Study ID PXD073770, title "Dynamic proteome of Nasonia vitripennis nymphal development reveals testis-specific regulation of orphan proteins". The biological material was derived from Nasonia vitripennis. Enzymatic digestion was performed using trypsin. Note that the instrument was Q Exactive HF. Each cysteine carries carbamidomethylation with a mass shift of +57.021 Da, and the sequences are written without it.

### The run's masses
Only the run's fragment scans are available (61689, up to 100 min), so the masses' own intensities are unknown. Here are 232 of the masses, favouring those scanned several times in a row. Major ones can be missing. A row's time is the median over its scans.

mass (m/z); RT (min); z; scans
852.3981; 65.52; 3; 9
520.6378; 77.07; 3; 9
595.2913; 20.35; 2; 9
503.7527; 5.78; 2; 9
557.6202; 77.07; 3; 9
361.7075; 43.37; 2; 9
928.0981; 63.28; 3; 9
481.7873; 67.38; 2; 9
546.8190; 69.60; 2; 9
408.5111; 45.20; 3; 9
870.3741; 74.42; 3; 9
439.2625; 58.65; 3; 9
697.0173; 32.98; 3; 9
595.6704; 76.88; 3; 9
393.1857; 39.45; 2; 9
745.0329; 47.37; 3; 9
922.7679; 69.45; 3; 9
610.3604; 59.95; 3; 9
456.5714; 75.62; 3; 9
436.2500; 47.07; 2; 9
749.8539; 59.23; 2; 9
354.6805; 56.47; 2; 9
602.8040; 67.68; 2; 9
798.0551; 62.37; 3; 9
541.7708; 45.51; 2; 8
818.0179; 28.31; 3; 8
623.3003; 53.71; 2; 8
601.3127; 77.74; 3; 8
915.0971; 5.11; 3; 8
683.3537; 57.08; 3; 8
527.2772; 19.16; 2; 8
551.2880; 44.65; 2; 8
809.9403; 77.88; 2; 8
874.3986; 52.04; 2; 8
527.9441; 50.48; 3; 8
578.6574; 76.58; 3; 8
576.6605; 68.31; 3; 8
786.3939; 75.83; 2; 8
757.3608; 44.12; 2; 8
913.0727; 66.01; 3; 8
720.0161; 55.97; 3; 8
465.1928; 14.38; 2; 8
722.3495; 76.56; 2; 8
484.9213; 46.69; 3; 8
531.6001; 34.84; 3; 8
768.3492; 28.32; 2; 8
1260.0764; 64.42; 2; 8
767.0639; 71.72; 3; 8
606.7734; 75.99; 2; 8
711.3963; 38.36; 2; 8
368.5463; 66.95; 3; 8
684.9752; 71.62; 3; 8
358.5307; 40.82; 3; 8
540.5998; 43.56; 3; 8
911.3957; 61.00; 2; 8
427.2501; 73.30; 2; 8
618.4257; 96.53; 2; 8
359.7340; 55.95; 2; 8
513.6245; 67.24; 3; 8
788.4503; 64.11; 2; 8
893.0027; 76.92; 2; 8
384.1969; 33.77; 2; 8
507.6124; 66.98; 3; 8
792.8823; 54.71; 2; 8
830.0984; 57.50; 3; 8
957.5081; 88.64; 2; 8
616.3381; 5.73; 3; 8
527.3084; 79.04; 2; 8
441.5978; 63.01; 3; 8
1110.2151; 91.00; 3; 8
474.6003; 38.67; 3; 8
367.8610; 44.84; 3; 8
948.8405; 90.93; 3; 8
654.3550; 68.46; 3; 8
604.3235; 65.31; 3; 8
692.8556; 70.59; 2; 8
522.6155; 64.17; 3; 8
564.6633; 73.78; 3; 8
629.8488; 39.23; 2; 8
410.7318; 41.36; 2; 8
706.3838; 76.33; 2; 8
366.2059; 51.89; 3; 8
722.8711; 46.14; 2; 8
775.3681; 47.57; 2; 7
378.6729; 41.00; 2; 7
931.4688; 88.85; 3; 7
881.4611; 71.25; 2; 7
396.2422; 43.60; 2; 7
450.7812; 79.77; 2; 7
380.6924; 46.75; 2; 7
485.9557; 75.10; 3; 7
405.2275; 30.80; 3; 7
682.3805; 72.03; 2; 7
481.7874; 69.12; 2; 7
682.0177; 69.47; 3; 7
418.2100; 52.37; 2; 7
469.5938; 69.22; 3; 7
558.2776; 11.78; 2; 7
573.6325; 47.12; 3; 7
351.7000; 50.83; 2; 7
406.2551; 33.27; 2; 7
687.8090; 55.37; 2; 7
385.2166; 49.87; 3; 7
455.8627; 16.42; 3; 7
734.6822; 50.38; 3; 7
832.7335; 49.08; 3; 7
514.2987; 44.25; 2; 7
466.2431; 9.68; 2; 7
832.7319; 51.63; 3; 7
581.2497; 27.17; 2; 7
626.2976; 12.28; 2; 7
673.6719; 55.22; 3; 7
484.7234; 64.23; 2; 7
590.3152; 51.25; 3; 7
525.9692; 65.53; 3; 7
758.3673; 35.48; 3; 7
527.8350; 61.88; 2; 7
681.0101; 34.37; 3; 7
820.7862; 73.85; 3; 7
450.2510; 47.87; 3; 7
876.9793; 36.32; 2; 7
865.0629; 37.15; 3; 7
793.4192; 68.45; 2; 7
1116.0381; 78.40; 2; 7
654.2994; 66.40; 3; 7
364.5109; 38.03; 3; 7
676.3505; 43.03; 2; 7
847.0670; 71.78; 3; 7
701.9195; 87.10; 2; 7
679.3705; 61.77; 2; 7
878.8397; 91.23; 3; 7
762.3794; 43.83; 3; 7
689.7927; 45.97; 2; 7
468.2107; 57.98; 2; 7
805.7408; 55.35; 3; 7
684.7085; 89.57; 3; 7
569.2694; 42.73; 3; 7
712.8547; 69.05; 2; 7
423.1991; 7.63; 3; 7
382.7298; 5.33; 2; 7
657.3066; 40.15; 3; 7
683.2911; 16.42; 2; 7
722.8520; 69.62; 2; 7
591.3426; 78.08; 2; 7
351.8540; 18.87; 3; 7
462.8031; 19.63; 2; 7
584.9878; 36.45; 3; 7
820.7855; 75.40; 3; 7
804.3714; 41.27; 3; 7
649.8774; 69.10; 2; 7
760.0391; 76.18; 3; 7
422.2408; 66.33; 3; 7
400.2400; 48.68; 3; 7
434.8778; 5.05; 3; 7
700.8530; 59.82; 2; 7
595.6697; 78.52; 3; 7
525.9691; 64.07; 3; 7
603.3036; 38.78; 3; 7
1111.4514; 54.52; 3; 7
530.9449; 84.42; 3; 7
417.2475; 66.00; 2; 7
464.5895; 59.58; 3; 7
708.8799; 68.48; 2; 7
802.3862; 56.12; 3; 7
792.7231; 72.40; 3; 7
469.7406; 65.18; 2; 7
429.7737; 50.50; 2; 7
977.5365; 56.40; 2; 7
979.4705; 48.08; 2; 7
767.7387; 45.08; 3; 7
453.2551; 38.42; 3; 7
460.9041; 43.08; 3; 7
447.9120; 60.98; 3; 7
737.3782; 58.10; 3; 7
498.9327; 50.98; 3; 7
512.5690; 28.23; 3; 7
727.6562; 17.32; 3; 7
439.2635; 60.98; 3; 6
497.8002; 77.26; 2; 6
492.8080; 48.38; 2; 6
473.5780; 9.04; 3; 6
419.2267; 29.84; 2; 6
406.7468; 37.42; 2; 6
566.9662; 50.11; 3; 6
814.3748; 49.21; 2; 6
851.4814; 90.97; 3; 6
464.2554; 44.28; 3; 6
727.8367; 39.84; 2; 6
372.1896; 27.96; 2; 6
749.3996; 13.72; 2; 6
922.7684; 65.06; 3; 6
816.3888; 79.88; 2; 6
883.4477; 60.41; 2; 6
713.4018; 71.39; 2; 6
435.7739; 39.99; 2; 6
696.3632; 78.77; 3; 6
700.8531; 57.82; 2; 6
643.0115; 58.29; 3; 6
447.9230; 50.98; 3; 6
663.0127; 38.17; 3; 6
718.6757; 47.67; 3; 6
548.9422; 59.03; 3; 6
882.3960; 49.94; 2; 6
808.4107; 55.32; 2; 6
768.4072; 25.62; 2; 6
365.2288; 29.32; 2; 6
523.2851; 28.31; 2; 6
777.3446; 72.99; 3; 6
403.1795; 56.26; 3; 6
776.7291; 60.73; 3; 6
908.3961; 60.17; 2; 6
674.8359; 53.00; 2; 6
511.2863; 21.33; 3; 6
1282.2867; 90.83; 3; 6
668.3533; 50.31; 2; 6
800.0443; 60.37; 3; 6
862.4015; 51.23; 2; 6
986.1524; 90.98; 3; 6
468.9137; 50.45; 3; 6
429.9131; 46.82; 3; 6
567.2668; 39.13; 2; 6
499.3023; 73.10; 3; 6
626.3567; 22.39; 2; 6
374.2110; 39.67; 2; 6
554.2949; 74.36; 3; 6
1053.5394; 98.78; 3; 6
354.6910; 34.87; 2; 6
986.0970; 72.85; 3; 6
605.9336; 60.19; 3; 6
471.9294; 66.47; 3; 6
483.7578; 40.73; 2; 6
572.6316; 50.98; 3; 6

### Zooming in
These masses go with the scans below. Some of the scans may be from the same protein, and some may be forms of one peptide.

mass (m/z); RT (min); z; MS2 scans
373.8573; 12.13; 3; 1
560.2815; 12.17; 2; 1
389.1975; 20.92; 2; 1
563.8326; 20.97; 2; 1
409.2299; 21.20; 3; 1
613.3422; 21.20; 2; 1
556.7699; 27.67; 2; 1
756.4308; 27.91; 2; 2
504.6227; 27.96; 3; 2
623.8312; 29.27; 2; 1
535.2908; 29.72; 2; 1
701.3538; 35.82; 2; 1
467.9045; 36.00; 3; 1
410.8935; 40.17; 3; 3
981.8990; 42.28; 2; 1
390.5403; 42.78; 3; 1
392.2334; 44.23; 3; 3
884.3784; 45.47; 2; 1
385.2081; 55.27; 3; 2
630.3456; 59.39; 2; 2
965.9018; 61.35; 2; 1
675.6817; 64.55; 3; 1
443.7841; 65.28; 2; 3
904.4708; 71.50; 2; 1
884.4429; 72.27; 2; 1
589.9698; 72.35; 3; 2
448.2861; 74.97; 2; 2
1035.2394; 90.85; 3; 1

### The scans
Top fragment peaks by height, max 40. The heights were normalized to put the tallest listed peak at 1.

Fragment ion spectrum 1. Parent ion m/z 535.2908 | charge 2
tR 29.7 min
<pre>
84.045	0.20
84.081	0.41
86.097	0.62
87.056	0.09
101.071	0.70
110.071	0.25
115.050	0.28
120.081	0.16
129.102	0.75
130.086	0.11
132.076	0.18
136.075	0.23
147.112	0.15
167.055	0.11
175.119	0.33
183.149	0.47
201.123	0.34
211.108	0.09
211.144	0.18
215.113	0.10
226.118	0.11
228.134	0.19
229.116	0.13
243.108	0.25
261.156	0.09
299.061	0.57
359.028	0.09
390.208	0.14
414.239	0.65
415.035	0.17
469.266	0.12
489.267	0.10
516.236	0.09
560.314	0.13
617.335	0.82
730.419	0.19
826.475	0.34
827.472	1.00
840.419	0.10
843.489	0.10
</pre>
Explained peaks: 84.045 (immonium Q-NH3); 86.097 (immonium L/I); 87.056 (a2); 101.071 (immonium Q); 115.050 (b2); 175.119 (y1); 183.149 (int. PI-CO); 211.144 (int. PI); 215.113 (a3); 226.118 (int. QP); 228.134 (int. IGG); 243.108 (b3); 390.208 (y4); 414.239 (y9²⁺); 469.266 (y10-H2O²⁺); 560.314 (y6); 617.335 (y7); 730.419 (y8); 827.472 (y9)
Top hit: GGQPIGGLGSAR (prob. 0.99)

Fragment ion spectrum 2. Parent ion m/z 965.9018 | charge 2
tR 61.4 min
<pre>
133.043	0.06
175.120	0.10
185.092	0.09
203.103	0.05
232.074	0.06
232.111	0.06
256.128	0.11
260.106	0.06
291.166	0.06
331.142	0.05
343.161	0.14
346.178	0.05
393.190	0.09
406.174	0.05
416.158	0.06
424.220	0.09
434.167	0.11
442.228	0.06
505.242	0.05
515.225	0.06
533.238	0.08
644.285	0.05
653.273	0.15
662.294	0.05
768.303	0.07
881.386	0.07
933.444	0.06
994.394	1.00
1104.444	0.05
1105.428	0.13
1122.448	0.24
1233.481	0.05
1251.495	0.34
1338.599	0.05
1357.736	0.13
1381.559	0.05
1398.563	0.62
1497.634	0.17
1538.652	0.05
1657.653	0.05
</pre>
Explained peaks: 133.043 (immonium C(cam)); 175.120 (y1); 185.092 (b2-H2O); 203.103 (b2); 232.074 (int. AC); 232.111 (int. CV-CO); 256.128 (b3-H2O); 260.106 (int. CV); 331.142 (int. ACV); 393.190 (y3); 406.174 (a4); 416.158 (b4-H2O); 434.167 (b4); 505.242 (a5); 515.225 (b5-H2O); 533.238 (b5); 653.273 (y5); 662.294 (b6-H2O); 768.303 (y6); 994.394 (y8); 1104.444 (y9-H2O); 1105.428 (y9-NH3); 1122.448 (y9); 1233.481 (y10-H2O); 1251.495 (y10); 1398.563 (y11); 1497.634 (y12); 1657.653 (y13)
Top hit: TTACVFEQPEDMESMR (prob. 0.99)

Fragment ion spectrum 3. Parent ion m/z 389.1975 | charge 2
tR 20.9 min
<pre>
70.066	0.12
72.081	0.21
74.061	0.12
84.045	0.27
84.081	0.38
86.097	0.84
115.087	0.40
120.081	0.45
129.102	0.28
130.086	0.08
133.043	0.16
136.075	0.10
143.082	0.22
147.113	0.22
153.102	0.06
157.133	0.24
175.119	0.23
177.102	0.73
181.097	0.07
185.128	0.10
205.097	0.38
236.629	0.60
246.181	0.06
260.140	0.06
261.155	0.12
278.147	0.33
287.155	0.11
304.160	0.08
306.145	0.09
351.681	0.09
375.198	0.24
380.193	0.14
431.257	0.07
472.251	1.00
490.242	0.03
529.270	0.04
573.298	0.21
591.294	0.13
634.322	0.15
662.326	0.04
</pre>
Explained peaks: 70.066 (immonium P); 74.061 (immonium T); 84.045 (immonium E-H2O); 120.081 (immonium F); 175.119 (y1); 177.102 (a2); 205.097 (b2); 236.629 (y4²⁺); 278.147 (a3); 287.155 (y5²⁺); 304.160 (y2); 306.145 (b3); 351.681 (y6-H2O²⁺); 375.198 (y3); 380.193 (precursor-H2O²⁺); 472.251 (y4); 573.298 (y5)
Top hit: GFTPAER (prob. 0.99)

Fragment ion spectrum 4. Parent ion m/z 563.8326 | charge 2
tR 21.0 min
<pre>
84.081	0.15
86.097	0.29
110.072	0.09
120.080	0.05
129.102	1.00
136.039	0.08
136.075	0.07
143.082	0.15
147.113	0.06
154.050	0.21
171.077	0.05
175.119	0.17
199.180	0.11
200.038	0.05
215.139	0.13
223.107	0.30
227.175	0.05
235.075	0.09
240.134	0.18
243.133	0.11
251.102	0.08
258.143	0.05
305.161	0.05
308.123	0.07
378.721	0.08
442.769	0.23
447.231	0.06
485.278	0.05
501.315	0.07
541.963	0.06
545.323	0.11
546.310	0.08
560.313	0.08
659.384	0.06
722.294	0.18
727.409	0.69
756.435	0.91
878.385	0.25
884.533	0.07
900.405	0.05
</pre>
Explained peaks: 84.081 (immonium K-NH3); 86.097 (immonium L/I); 175.119 (y1); 215.139 (a2); 240.134 (int. LSG-H2O); 243.133 (b2); 258.143 (int. LSG); 378.721 (y7²⁺); 442.769 (y8²⁺); 447.231 (y4); 560.313 (y5); 659.384 (y6); 756.435 (y7); 884.533 (y8)
Top hit: IEKPVLSGQR (prob. 0.99)

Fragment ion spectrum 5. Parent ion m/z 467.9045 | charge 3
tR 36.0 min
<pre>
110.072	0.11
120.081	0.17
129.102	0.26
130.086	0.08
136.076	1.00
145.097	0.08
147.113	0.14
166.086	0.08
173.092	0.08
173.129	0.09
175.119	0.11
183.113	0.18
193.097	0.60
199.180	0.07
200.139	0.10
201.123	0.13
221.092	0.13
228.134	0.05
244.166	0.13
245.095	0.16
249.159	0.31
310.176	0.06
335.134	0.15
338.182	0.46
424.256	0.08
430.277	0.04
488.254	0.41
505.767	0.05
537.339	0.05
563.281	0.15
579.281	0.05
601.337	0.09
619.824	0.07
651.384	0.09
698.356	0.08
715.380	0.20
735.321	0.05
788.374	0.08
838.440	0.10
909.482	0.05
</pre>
Explained peaks: 136.076 (immonium Y); 175.119 (y1); 249.159 (a2); 338.182 (y2); 505.767 (y9²⁺); 563.281 (y10²⁺); 619.824 (y11²⁺); 838.440 (y7); 909.482 (y8)
Top hit: YLDTAGSKLDYR (prob. 0.99)

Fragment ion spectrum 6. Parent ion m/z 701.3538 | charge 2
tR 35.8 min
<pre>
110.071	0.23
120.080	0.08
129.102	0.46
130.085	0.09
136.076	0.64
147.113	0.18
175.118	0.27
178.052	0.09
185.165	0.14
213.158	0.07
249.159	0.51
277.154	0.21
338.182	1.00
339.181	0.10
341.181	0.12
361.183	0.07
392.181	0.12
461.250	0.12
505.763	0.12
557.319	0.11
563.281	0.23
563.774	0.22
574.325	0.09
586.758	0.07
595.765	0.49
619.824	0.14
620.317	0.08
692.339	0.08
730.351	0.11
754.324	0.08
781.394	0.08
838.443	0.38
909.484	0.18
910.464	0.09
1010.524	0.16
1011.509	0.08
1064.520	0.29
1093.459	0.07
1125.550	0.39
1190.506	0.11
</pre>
Same neutral mass as scan 5, in a different charge state and at about the same time. Shared peaks include that scan's y1, y2, y7, y8, y9²⁺, y10²⁺ and y11²⁺.
Explained peaks: 136.076 (immonium Y); 175.118 (y1); 249.159 (a2); 277.154 (b2); 338.182 (y2); 392.181 (b3); 505.763 (y9²⁺); 563.281 (y10²⁺); 619.824 (y11²⁺); 692.339 (precursor-H2O²⁺); 838.443 (y7); 909.484 (y8); 1010.524 (y9); 1064.520 (b10); 1125.550 (y10)
Top hit: YLDTAGSKLDYR (prob. 0.99)

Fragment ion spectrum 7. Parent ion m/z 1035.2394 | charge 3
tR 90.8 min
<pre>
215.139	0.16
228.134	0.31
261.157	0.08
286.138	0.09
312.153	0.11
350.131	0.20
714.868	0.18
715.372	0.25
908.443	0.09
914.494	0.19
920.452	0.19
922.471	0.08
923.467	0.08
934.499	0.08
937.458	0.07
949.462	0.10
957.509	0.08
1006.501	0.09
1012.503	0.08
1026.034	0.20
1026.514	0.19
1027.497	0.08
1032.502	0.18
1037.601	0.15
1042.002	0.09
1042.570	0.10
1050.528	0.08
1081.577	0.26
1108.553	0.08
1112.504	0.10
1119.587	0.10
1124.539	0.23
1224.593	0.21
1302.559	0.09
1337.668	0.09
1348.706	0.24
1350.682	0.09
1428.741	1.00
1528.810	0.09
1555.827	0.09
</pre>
Explained peaks: 228.134 (int. GGL); 286.138 (int. GEV); 350.131 (b3); 714.868 (y14²⁺); 715.372 (y14²⁺+i); 934.499 (y19²⁺); 937.458 (b8); 957.509 (y9); 1050.528 (b9); 1348.706 (b13); 1428.741 (y14)
Top hit: YGEVLFDILIAGGLLVPGGFIAQDGDKPVK via the M+2 peak (prob. 0.60)

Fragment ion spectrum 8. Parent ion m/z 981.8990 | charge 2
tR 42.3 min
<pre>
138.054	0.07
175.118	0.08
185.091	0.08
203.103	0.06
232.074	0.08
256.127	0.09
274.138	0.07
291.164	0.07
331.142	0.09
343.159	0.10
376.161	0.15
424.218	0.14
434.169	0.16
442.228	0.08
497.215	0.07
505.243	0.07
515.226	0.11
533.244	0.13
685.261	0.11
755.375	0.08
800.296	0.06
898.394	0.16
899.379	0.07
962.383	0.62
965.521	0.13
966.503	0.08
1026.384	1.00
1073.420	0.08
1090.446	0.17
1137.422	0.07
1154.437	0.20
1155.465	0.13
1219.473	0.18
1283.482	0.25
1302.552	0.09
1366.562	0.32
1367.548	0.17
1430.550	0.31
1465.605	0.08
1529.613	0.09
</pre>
Relative to scan 2, the neutral mass is about 31.99 Da heavier. The peaks in common include that scan's b2, b4, b5 and y1. Shifted by that mass: that scan's y5 to 685.261, y6 to 800.296, y8 to 1026.384, y9 to 1154.437, y10 to 1283.482.
Explained peaks: 175.118 (y1); 185.091 (b2-H2O); 203.103 (b2); 232.074 (int. AC); 256.127 (b3-H2O); 274.138 (b3); 331.142 (int. ACV); 434.169 (b4); 505.243 (a5); 515.226 (b5-H2O); 533.244 (b5); 685.261 (y5); 800.296 (y6); 962.383 (y8-CH4SO); 1026.384 (y8); 1090.446 (y9-CH4SO); 1137.422 (y9-NH3); 1154.437 (y9); 1283.482 (y10); 1430.550 (y11); 1529.613 (y12)
Top hit: TTACVFEQPEDM[Oxidation]ESM[Oxidation]R (prob. 0.99)

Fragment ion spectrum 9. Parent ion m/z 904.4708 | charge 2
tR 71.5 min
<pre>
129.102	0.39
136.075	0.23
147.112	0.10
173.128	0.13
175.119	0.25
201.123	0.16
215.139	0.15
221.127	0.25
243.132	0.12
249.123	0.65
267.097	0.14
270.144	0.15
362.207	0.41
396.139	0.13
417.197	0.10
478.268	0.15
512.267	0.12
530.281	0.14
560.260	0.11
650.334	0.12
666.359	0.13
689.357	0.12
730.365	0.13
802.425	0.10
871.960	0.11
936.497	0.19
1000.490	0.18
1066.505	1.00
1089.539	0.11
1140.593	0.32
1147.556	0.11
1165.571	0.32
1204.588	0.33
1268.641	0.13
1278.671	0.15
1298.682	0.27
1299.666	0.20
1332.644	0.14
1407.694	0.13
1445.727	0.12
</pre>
Explained peaks: 129.102 (y1-H2O); 147.112 (y1); 173.128 (a2); 201.123 (b2); 270.144 (b3-H2O); 417.197 (int. SSIE); 478.268 (y4); 512.267 (b5-H2O); 530.281 (b5); 1066.505 (y10); 1147.556 (y11-H2O); 1165.571 (y11); 1278.671 (y12); 1407.694 (y13)
Top hit: LSSIEIVPSESTSPFSK (prob. 0.90)

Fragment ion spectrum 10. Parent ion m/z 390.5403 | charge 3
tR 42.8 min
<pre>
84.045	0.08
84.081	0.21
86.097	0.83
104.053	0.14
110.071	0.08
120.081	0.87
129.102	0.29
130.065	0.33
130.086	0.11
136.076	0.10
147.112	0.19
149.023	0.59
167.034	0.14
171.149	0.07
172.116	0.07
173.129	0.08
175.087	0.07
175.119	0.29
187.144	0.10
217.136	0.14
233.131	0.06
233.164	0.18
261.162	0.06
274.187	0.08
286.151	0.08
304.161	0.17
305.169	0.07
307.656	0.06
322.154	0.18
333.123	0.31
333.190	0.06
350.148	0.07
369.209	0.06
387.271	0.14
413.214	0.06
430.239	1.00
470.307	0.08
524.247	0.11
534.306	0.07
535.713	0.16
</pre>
Explained peaks: 84.045 (immonium Q-NH3); 84.081 (immonium K-NH3); 86.097 (immonium L/I); 104.053 (immonium M); 120.081 (immonium F); 129.102 (y1-H2O); 130.086 (y1-NH3); 147.112 (y1); 233.131 (a2); 369.209 (precursor-CH4SO³⁺); 534.306 (y4)
Top hit: M[Oxidation]LFLDQMKK (prob. 0.65); or MLFLDQM[Oxidation]KK (prob. 0.20)
These differ only in where the modification sits.

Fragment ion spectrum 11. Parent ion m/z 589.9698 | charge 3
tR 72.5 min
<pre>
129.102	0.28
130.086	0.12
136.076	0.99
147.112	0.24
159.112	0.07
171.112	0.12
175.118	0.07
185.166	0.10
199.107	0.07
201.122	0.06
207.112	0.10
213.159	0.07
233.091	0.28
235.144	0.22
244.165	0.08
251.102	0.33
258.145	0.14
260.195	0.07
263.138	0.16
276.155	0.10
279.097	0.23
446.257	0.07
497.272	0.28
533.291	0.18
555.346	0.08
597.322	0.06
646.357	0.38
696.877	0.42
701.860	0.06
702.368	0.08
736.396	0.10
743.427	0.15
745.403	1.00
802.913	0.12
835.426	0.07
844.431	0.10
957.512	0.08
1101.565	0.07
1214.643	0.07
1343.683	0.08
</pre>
Explained peaks: 129.102 (y1-H2O); 130.086 (y1-NH3); 136.076 (immonium Y); 147.112 (y1); 171.112 (int. AV); 185.166 (int. VI-CO); 199.107 (int. PT); 201.122 (int. IS); 213.159 (int. VI); 251.102 (a2); 258.145 (y2-H2O); 276.155 (y2); 279.097 (b2); 446.257 (y4); 497.272 (y14³⁺); 533.291 (y5); 646.357 (y12²⁺); 696.877 (y13²⁺); 736.396 (y14-H2O²⁺); 745.403 (y14²⁺); 802.913 (y15²⁺)
Top hit: YDPTGFRDAVISGLEK (prob. 0.99)

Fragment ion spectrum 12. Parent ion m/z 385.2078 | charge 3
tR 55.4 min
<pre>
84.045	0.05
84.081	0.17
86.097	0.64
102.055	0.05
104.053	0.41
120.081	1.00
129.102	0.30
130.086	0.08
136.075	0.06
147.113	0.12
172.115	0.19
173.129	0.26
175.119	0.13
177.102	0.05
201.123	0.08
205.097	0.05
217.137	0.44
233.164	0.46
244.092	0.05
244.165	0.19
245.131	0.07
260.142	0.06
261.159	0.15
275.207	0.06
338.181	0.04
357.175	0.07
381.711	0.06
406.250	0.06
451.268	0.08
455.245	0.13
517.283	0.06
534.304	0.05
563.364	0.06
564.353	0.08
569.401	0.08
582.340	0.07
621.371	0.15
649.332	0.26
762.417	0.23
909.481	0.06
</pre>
Explained peaks: 84.045 (immonium Q-NH3); 84.081 (immonium K-NH3); 86.097 (immonium L/I); 104.053 (immonium M); 120.081 (immonium F); 129.102 (y1-H2O); 130.086 (y1-NH3); 147.113 (y1); 217.137 (a2); 233.164 (int. LF-CO); 244.092 (int. DQ); 245.131 (b2); 260.142 (int. MK); 261.159 (int. LF); 275.207 (y2); 357.175 (int. LDQ); 381.711 (y6²⁺); 406.250 (y3); 455.245 (y7²⁺); 517.283 (y4-NH3); 534.304 (y4); 649.332 (y5); 762.417 (y6); 909.481 (y7)
Top hit: MLFLDQMKK (prob. 0.99)

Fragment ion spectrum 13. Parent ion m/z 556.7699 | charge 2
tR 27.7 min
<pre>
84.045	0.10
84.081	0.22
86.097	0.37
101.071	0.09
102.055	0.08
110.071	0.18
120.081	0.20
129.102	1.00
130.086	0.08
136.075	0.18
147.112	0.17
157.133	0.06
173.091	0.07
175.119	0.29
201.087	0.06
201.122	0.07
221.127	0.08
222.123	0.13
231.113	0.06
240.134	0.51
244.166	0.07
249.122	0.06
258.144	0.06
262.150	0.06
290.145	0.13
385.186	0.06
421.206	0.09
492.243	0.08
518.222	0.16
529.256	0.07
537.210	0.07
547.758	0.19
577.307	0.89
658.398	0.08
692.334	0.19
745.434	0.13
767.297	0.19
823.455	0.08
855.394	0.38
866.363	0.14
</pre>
Explained peaks: 84.045 (immonium E-H2O); 84.081 (immonium K-NH3); 102.055 (a1); 120.081 (immonium F); 136.075 (immonium Y); 175.119 (y1); 240.134 (b2-H2O); 258.144 (b2); 421.206 (b3); 518.222 (b4-H2O); 577.307 (y5); 692.334 (y6); 855.394 (y7)
Top hit: EKYDPTGFR (prob. 0.99)

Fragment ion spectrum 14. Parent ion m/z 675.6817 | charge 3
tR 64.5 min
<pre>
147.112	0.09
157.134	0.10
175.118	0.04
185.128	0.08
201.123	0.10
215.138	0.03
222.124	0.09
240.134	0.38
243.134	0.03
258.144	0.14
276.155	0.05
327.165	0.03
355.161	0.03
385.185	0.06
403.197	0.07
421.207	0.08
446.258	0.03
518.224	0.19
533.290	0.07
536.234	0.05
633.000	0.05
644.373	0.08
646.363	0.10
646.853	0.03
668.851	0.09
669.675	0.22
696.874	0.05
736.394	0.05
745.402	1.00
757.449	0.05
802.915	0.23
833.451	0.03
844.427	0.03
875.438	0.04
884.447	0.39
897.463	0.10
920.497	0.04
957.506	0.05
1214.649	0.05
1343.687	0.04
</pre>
Compared with scan 11, the neutral mass is about 257.14 Da heavier. Shared peaks include scan 11's y1, y2, y4, y5, y13²⁺, y14²⁺ and y15²⁺. Moved by the same mass: scan 11's b2 to 536.234 (b4 here).
Explained peaks: 147.112 (y1); 201.123 (int. IS); 215.138 (int. LE-CO); 240.134 (b2-H2O); 243.134 (int. LE); 258.144 (b2); 276.155 (y2); 403.197 (b3-H2O); 421.207 (b3); 446.258 (y4); 518.224 (b4-H2O); 533.290 (y5); 536.234 (b4); 669.675 (precursor-H2O³⁺); 696.874 (y13²⁺); 736.394 (y14-H2O²⁺); 745.402 (y14²⁺); 802.915 (y15²⁺); 875.438 (b16²⁺); 884.447 (y16²⁺)
Top hit: EKYDPTGFRDAVISGLEK (prob. 0.99)

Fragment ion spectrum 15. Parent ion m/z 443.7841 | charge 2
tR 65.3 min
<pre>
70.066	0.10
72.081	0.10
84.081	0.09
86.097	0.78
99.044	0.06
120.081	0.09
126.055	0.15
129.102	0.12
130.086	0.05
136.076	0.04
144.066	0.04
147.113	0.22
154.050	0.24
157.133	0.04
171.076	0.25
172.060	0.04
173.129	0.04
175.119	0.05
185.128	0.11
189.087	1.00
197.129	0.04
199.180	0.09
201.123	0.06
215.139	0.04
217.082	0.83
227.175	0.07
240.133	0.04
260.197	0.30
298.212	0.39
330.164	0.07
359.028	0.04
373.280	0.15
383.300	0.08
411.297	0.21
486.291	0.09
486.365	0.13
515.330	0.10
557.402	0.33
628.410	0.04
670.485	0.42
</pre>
Explained peaks: 84.081 (immonium K-NH3); 86.097 (immonium L/I); 129.102 (y1-H2O); 130.086 (y1-NH3); 147.113 (y1); 157.133 (int. LA-CO); 185.128 (int. LA); 189.087 (a2); 199.180 (int. LI-CO); 217.082 (b2); 227.175 (int. LI); 260.197 (y2); 298.212 (int. LAL); 330.164 (b3); 373.280 (y3); 411.297 (int. LALI); 486.365 (y4); 557.402 (y5); 670.485 (y6)
Top hit: SELALILK (prob. 0.99)

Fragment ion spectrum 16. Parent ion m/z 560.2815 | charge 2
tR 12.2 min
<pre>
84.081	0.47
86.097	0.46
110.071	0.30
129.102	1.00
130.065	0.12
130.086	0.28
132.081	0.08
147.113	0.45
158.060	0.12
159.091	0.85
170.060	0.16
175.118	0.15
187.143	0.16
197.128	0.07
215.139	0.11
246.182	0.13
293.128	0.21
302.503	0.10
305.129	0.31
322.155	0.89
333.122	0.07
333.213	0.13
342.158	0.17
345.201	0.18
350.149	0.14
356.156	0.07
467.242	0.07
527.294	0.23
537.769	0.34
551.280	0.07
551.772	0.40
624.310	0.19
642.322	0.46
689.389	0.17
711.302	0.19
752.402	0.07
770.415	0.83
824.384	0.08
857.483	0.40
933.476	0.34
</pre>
Explained peaks: 84.081 (immonium K-NH3); 110.071 (immonium H); 129.102 (y1-H2O); 130.086 (y1-NH3); 147.113 (y1); 159.091 (immonium W); 246.182 (y2); 322.155 (a2); 333.213 (y3); 350.149 (b2); 467.242 (y8²⁺); 527.294 (y5); 551.280 (precursor-H2O²⁺); 551.772 (precursor-NH3²⁺); 624.310 (y6-H2O); 642.322 (y6); 752.402 (y7-H2O); 770.415 (y7); 933.476 (y8)
Top hit: WYKDGHSVK (prob. 0.99)

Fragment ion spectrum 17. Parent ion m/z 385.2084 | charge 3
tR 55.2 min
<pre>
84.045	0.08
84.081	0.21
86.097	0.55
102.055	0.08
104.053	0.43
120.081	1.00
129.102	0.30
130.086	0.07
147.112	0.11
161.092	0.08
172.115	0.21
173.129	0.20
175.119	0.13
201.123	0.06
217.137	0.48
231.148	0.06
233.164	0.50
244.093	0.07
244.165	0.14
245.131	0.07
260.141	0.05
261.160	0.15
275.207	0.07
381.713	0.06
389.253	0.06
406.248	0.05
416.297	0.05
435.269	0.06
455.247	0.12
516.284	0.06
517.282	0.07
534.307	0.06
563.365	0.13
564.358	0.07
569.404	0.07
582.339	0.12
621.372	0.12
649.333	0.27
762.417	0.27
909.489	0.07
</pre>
Same precursor as scan 12 and at about the same time. The peaks in common include that scan's y2, y3, y4, y5, y6, y6²⁺, y7 and y7²⁺.
Explained peaks: 84.045 (immonium Q-NH3); 84.081 (immonium K-NH3); 86.097 (immonium L/I); 104.053 (immonium M); 120.081 (immonium F); 129.102 (y1-H2O); 130.086 (y1-NH3); 147.112 (y1); 217.137 (a2); 233.164 (int. LF-CO); 244.093 (int. DQ); 245.131 (b2); 260.141 (int. MK); 261.160 (int. LF); 275.207 (y2); 381.713 (y6²⁺); 406.248 (y3); 455.247 (y7²⁺); 517.282 (y4-NH3); 534.307 (y4); 649.333 (y5); 762.417 (y6); 909.489 (y7)
Top hit: MLFLDQMKK (prob. 0.99)

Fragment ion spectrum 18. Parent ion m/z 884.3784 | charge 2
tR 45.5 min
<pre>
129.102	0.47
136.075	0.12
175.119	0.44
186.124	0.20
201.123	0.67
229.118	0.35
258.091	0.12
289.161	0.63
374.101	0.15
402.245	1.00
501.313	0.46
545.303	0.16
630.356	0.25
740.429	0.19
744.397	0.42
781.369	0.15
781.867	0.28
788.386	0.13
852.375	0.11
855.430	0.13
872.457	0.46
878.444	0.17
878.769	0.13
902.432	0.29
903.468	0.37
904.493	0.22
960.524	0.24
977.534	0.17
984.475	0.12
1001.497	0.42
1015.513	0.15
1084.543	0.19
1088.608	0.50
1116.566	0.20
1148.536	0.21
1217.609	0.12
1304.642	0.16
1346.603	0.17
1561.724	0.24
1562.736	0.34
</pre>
Explained peaks: 175.119 (y1); 201.123 (a2); 229.118 (b2); 289.161 (y2); 402.245 (y3); 501.313 (y4); 630.356 (y5); 744.397 (y6); 852.375 (precursor-CH4SO²⁺); 855.430 (y7-NH3); 872.457 (y7); 984.475 (y8-NH3); 1001.497 (y8); 1084.543 (y9-CH4SO); 1148.536 (y9); 1346.603 (y11-CH4SO)
Top hit: DLEDM[Oxidation]M[Oxidation]EQNEVLNR (prob. 0.99)
Further peaks fit a co-eluting peptide: RLIEEVYGKPCSTTLNQDEAVAR (3+), giving 545.303 (y5); 740.429 (b6); 788.386 (y7); 902.432 (y8); 1015.513 (y9); 1088.608 (b9); 1116.566 (y10); 1217.609 (y11); 1304.642 (y12); 1561.724 (y14)

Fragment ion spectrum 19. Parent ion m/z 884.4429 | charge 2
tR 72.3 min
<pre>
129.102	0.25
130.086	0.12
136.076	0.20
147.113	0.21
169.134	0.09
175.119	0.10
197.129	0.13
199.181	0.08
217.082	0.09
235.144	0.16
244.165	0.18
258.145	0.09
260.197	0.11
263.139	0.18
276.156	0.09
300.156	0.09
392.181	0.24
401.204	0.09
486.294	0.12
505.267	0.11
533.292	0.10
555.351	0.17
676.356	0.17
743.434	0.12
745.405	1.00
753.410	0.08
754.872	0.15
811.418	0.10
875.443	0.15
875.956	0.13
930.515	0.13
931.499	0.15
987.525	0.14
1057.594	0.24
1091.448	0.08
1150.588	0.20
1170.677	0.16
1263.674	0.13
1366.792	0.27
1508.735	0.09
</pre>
Same neutral mass as scan 11, in a different charge state and at about the same time. The peaks in common include that scan's y1, y2, y5 and y14²⁺.
Explained peaks: 129.102 (y1-H2O); 130.086 (y1-NH3); 136.076 (immonium Y); 147.113 (y1); 258.145 (y2-H2O); 276.156 (y2); 533.292 (y5); 745.405 (y14²⁺); 875.443 (precursor-H2O²⁺); 931.499 (y9)
Top hit: YDPTGFRDAVISGLEK (prob. 0.90)
Further peaks fit a co-eluting peptide: IADTPVISNISTPLTPK (2+), giving 244.165 (y2); 300.156 (b3); 401.204 (b4); 555.351 (y5); 743.434 (y7); 1057.594 (y10); 1170.677 (y11); 1366.792 (y13)

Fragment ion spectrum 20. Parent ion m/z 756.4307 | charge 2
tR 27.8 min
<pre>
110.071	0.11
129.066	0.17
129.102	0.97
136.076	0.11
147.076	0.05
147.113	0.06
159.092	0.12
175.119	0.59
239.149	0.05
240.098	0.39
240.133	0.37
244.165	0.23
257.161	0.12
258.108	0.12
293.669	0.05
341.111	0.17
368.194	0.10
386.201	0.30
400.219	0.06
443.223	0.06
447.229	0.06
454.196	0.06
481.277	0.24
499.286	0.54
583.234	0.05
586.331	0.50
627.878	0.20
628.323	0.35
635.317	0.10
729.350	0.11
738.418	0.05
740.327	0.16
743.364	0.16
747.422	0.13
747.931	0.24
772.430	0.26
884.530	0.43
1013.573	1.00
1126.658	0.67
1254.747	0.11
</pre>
Compared with scan 4, the neutral mass is about 385.20 Da heavier. Recurring here: scan 4's y1, y4 and y8. Moved by the same mass: scan 4's b2 to 628.323 (b5 here).
Explained peaks: 175.119 (y1); 240.098 (b2-H2O); 257.161 (int. QK); 258.108 (b2); 368.194 (b3-H2O); 386.201 (b3); 447.229 (y4); 481.277 (b4-H2O); 499.286 (b4); 627.878 (y11²⁺); 628.323 (b5); 738.418 (b6-H2O); 747.422 (precursor-H2O²⁺); 884.530 (y8); 1013.573 (y9); 1126.658 (y10); 1254.747 (y11)
Top hit: [Acetyl]-SQKIEKPVLSGQR (prob. 0.99)

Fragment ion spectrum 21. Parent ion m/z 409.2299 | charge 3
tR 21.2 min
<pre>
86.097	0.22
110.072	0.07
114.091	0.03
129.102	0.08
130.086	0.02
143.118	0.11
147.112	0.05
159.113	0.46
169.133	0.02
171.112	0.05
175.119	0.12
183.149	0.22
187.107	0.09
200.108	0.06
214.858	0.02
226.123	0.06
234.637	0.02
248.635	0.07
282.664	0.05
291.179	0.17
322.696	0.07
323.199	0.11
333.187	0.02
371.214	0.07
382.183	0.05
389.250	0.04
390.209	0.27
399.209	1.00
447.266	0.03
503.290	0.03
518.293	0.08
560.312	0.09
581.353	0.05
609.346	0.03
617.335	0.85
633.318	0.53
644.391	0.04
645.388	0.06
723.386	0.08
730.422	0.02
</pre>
Relative to scan 1, this peptide measures about 156.10 Da heavier. The peaks in common include that scan's y1, y4, y6, y7 and y8. Shifted by that mass: that scan's b3 to 399.209 (b4 here).
Explained peaks: 86.097 (immonium L/I); 143.118 (int. IG-CO); 171.112 (int. IG); 175.119 (y1); 200.108 (b4²⁺); 248.635 (b5²⁺); 333.187 (y3); 371.214 (a4); 382.183 (b4-NH3); 390.209 (y4); 399.209 (b4); 503.290 (y5); 560.312 (y6); 581.353 (a6); 609.346 (b6); 617.335 (y7); 723.386 (b8); 730.422 (y8)
Top hit: RGGQPIGGLGSAR (prob. 0.99)

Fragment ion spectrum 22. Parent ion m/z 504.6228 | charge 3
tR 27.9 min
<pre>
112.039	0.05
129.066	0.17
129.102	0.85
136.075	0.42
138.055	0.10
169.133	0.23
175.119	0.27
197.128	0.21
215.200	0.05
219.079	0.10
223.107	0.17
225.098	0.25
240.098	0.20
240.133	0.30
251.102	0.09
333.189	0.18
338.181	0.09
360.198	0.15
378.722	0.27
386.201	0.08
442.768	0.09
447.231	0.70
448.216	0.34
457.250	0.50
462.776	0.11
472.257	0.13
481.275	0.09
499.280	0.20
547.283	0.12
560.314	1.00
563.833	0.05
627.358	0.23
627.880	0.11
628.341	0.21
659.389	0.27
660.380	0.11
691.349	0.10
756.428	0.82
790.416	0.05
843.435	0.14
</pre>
Same neutral mass as scan 20, at another charge and at about the same time. The peaks in common include that scan's b3, b4, y1, y4 and y11²⁺.
Explained peaks: 169.133 (int. PV-CO); 175.119 (y1); 197.128 (int. PV); 240.098 (b2-H2O); 360.198 (y3); 378.722 (b6²⁺); 386.201 (b3); 442.768 (y8²⁺); 447.231 (y4); 481.275 (b4-H2O); 499.280 (b4); 560.314 (y5); 563.833 (y10²⁺); 627.880 (y11²⁺); 628.341 (b5); 659.389 (y6); 660.380 (b12-H2O²⁺); 756.428 (b6)
Top hit: [Acetyl]-SQKIEKPVLSGQR (prob. 0.99)

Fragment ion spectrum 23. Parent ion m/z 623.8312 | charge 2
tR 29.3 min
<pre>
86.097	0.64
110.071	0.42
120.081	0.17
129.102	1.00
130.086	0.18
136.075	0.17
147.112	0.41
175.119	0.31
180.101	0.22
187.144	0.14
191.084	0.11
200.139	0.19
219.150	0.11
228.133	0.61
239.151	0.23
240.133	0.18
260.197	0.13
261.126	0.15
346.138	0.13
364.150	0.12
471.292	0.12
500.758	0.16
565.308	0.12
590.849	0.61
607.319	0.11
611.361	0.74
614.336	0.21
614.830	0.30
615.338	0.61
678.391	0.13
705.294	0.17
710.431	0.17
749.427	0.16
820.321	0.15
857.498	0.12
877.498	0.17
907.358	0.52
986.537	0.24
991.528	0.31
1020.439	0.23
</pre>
Explained peaks: 86.097 (immonium L/I); 120.081 (immonium F); 175.119 (y1); 261.126 (b2); 611.361 (y5); 614.830 (precursor-H2O²⁺); 710.431 (y6); 857.498 (y7); 986.537 (y8)
Top hit: LM[Oxidation]EFVPPNKR (prob. 0.90)
Further peaks fit a co-eluting peptide: INISDGSCPER (2+), giving 228.133 (b2); 705.294 (y6); 820.321 (y7); 907.358 (y8); 1020.439 (y9)

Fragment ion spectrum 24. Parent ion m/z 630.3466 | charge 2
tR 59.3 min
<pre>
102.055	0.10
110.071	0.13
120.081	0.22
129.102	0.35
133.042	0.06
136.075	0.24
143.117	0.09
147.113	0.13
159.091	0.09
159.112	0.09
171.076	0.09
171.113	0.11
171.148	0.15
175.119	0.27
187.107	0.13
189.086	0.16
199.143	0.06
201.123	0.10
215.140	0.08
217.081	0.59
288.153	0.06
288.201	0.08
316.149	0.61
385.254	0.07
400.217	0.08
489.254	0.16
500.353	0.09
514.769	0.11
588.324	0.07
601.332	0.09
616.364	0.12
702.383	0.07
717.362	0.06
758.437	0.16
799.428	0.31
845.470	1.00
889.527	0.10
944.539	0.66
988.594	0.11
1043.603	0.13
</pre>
Explained peaks: 102.055 (immonium E); 159.112 (int. VS-CO); 171.148 (int. VV-CO); 175.119 (y1); 187.107 (int. VS); 189.086 (a2); 199.143 (int. VV); 217.081 (b2); 288.153 (a3); 288.201 (y2); 316.149 (b3); 500.353 (y4); 758.437 (y6); 845.470 (y7); 944.539 (y8); 1043.603 (y9)
Top hit: TDVVSEEVILR (prob. 0.99)

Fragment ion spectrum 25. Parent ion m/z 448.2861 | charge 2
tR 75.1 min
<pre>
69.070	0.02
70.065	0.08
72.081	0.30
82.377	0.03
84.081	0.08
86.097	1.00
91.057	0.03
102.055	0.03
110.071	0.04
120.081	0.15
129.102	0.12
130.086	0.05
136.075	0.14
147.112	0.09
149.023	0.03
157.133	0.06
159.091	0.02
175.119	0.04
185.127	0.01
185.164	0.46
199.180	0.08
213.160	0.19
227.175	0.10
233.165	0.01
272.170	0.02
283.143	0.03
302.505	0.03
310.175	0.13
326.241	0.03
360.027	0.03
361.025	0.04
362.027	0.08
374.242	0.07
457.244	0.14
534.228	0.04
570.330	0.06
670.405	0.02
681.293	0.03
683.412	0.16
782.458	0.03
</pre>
Explained peaks: 72.081 (immonium V); 84.081 (immonium K-NH3); 86.097 (immonium L/I); 120.081 (immonium F); 129.102 (y1-H2O); 130.086 (y1-NH3); 136.075 (immonium Y); 147.112 (y1); 185.164 (a2); 199.180 (int. LL-CO); 213.160 (b2); 227.175 (int. LL); 310.175 (y2); 326.241 (b3); 374.242 (int. LLF); 457.244 (y3); 570.330 (y4); 683.412 (y5)
Top hit: IVLLFYK (prob. 0.99)

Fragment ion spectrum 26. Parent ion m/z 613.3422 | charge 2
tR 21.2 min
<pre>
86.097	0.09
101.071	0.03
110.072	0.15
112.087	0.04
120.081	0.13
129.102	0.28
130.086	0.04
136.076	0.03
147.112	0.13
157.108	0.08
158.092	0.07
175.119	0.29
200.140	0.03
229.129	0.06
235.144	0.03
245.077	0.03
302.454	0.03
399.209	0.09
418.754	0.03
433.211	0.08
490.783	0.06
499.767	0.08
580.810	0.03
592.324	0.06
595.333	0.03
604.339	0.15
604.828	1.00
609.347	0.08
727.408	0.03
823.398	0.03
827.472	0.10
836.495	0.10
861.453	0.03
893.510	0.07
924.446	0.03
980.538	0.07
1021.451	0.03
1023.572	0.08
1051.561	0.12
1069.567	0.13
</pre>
The same neutral mass as scan 21, at another charge and at about the same time. The peaks in common include that scan's b4, b6 and y1.
Explained peaks: 86.097 (immonium L/I); 101.071 (immonium Q); 112.087 (immonium R-NH3); 157.108 (y1-H2O); 158.092 (y1-NH3); 175.119 (y1); 229.129 (y2-NH3); 399.209 (b4); 592.324 (b6-NH3); 604.339 (precursor-H2O²⁺); 604.828 (precursor-NH3²⁺); 609.347 (b6); 827.472 (y9); 1023.572 (a12); 1051.561 (b12); 1069.567 (y12)
Top hit: RGGQPIGGLGSAR (prob. 0.99)

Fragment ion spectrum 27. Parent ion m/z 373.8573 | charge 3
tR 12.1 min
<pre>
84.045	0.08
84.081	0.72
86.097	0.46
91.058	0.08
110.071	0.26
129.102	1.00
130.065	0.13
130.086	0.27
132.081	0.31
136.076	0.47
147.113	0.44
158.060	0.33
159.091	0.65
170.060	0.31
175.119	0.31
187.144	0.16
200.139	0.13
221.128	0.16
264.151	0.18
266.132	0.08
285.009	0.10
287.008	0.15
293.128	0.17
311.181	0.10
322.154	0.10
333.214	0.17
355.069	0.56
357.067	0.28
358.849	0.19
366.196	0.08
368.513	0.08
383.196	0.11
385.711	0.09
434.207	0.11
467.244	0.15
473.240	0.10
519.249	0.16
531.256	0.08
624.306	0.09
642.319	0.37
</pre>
Same neutral mass as scan 16, in a different charge state and at about the same time. Recurring here: that scan's y1, y3, y6 and y8²⁺.
Explained peaks: 84.081 (immonium K-NH3); 110.071 (immonium H); 129.102 (y1-H2O); 130.086 (y1-NH3); 136.076 (immonium Y); 147.113 (y1); 159.091 (immonium W); 264.151 (y5²⁺); 322.154 (a2); 333.214 (y3); 385.711 (y7²⁺); 467.244 (y8²⁺); 624.306 (y6-H2O); 642.319 (y6)
Top hit: WYKDGHSVK (prob. 0.99)

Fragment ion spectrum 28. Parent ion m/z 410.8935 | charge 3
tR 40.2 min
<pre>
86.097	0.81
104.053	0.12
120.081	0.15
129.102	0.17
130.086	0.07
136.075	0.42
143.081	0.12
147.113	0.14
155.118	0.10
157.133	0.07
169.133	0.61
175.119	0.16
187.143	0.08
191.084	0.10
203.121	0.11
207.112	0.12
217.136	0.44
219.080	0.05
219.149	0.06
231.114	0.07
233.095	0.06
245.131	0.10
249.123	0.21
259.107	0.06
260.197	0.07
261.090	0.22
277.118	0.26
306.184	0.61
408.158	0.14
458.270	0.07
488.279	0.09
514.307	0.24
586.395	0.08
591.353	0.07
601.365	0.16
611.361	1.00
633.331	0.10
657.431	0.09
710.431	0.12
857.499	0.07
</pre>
Against scan 23, the neutral mass is about 15.99 Da lighter. Recurring here: scan 23's y1, y5, y6 and y7. Shifted by that mass: scan 23's b2 to 245.131.
Explained peaks: 86.097 (immonium L/I); 104.053 (immonium M); 120.081 (immonium F); 175.119 (y1); 217.136 (a2); 233.095 (int. ME-CO); 245.131 (b2); 249.123 (int. EF-CO); 259.107 (int. EF-H2O); 261.090 (int. ME); 277.118 (int. EF); 306.184 (y5²⁺); 408.158 (int. MEF); 514.307 (y4); 611.361 (y5); 710.431 (y6); 857.499 (y7)
Top hit: LMEFVPPNKR (prob. 0.99)

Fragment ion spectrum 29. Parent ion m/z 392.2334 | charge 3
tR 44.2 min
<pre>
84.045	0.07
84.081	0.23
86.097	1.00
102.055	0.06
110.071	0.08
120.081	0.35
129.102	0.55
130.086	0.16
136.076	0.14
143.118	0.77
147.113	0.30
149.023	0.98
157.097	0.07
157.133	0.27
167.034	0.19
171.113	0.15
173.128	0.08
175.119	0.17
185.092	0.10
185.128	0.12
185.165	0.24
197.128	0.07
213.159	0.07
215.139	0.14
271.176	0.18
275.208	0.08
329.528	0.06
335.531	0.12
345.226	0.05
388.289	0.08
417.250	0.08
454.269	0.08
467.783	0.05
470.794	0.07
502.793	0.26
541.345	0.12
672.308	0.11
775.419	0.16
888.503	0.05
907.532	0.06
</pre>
Explained peaks: 84.081 (immonium K-NH3); 86.097 (immonium L/I); 129.102 (y1-H2O); 130.086 (y1-NH3); 143.118 (a2); 147.113 (y1); 171.113 (b2); 275.208 (y2); 335.531 (y9³⁺); 388.289 (y3); 454.269 (y8²⁺); 470.794 (y9-CH4SO²⁺); 502.793 (y9²⁺); 907.532 (y8)
Top hit: GLPSLM[Oxidation]TALKK (prob. 0.99)

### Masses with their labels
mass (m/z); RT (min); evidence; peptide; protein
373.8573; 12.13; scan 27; WYKDGHSVK; W2 domain-containing protein (A0A7M7LUF7)
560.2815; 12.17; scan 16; WYKDGHSVK; W2 domain-containing protein (A0A7M7LUF7)
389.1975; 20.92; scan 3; GFTPAER; W2 domain-containing protein (A0A7M7LUF7)
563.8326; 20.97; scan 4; IEKPVLSGQR; W2 domain-containing protein (A0A7M7LUF7)
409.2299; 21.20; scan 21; RGGQPIGGLGSAR; Myosin heavy chain, non-muscle (A0A7M7PWB7)
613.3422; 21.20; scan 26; RGGQPIGGLGSAR; Myosin heavy chain, non-muscle (A0A7M7PWB7)
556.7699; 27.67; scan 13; EKYDPTGFR; W2 domain-containing protein (A0A7M7LUF7)
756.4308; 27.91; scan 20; [Acetyl]-SQKIEKPVLSGQR; W2 domain-containing protein (A0A7M7LUF7)
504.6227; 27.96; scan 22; [Acetyl]-SQKIEKPVLSGQR; W2 domain-containing protein (A0A7M7LUF7)
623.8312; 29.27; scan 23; LM[Oxidation]EFVPPNKR; W2 domain-containing protein (A0A7M7LUF7)
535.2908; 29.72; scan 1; GGQPIGGLGSAR; Myosin heavy chain, non-muscle (A0A7M7PWB7)
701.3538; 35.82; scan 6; YLDTAGSKLDYR; W2 domain-containing protein (A0A7M7LUF7)
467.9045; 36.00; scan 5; YLDTAGSKLDYR; W2 domain-containing protein (A0A7M7LUF7)
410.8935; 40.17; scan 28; LMEFVPPNKR; W2 domain-containing protein (A0A7M7LUF7)
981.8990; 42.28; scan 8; TTACVFEQPEDM[Oxidation]ESM[Oxidation]R; W2 domain-containing protein (A0A7M7LUF7)
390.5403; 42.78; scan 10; M[Oxidation]LFLDQMKK (site uncertain); W2 domain-containing protein (A0A7M7LUF7)
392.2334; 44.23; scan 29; GLPSLM[Oxidation]TALKK; W2 domain-containing protein (A0A7M7LUF7)
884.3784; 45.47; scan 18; DLEDM[Oxidation]M[Oxidation]EQNEVLNR; Myosin heavy chain, non-muscle (A0A7M7PWB7)
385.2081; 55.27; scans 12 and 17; MLFLDQMKK; W2 domain-containing protein (A0A7M7LUF7)
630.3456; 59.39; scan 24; TDVVSEEVILR; W2 domain-containing protein (A0A7M7LUF7)
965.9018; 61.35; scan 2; TTACVFEQPEDMESMR; W2 domain-containing protein (A0A7M7LUF7)
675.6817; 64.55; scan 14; EKYDPTGFRDAVISGLEK; W2 domain-containing protein (A0A7M7LUF7)
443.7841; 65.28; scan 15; SELALILK; W2 domain-containing protein (A0A7M7LUF7)
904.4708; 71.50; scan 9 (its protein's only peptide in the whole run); LSSIEIVPSESTSPFSK; COMM domain-containing protein 4 (A0A7M7G8S8) (rests on one peptide)
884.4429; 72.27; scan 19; YDPTGFRDAVISGLEK; W2 domain-containing protein (A0A7M7LUF7)
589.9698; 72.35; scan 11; YDPTGFRDAVISGLEK; W2 domain-containing protein (A0A7M7LUF7)
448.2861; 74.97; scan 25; IVLLFYK; W2 domain-containing protein (A0A7M7LUF7)
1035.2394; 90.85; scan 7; YGEVLFDILIAGGLLVPGGFIAQDGDKPVK via the M+2 peak (uncertain); W2 domain-containing protein (A0A7M7LUF7), if the peptide is right

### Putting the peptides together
- Scans 1, 18, 21 and 26: 3 peptides of Myosin heavy chain, non-muscle (A0A7M7PWB7). These scans cover residues 1917-1930 and 1968-1980 of its 2009 residues.
- Scans 2, 3, 4, 5, 6, 8, 10, 11, 12, 13, 14, 15, 16, 17, 19, 20, 22, 23, 24, 25, 27, 28 and 29: 15 peptides of W2 domain-containing protein (100115368, A0A7M7LUF7). These scans cover residues 2-14, 24-41, 52-63, 95-110, 143-149, 200-210, 217-226, 339-346, 364-390 and 393-401 of its 420 residues. Scan 7 may belong here too.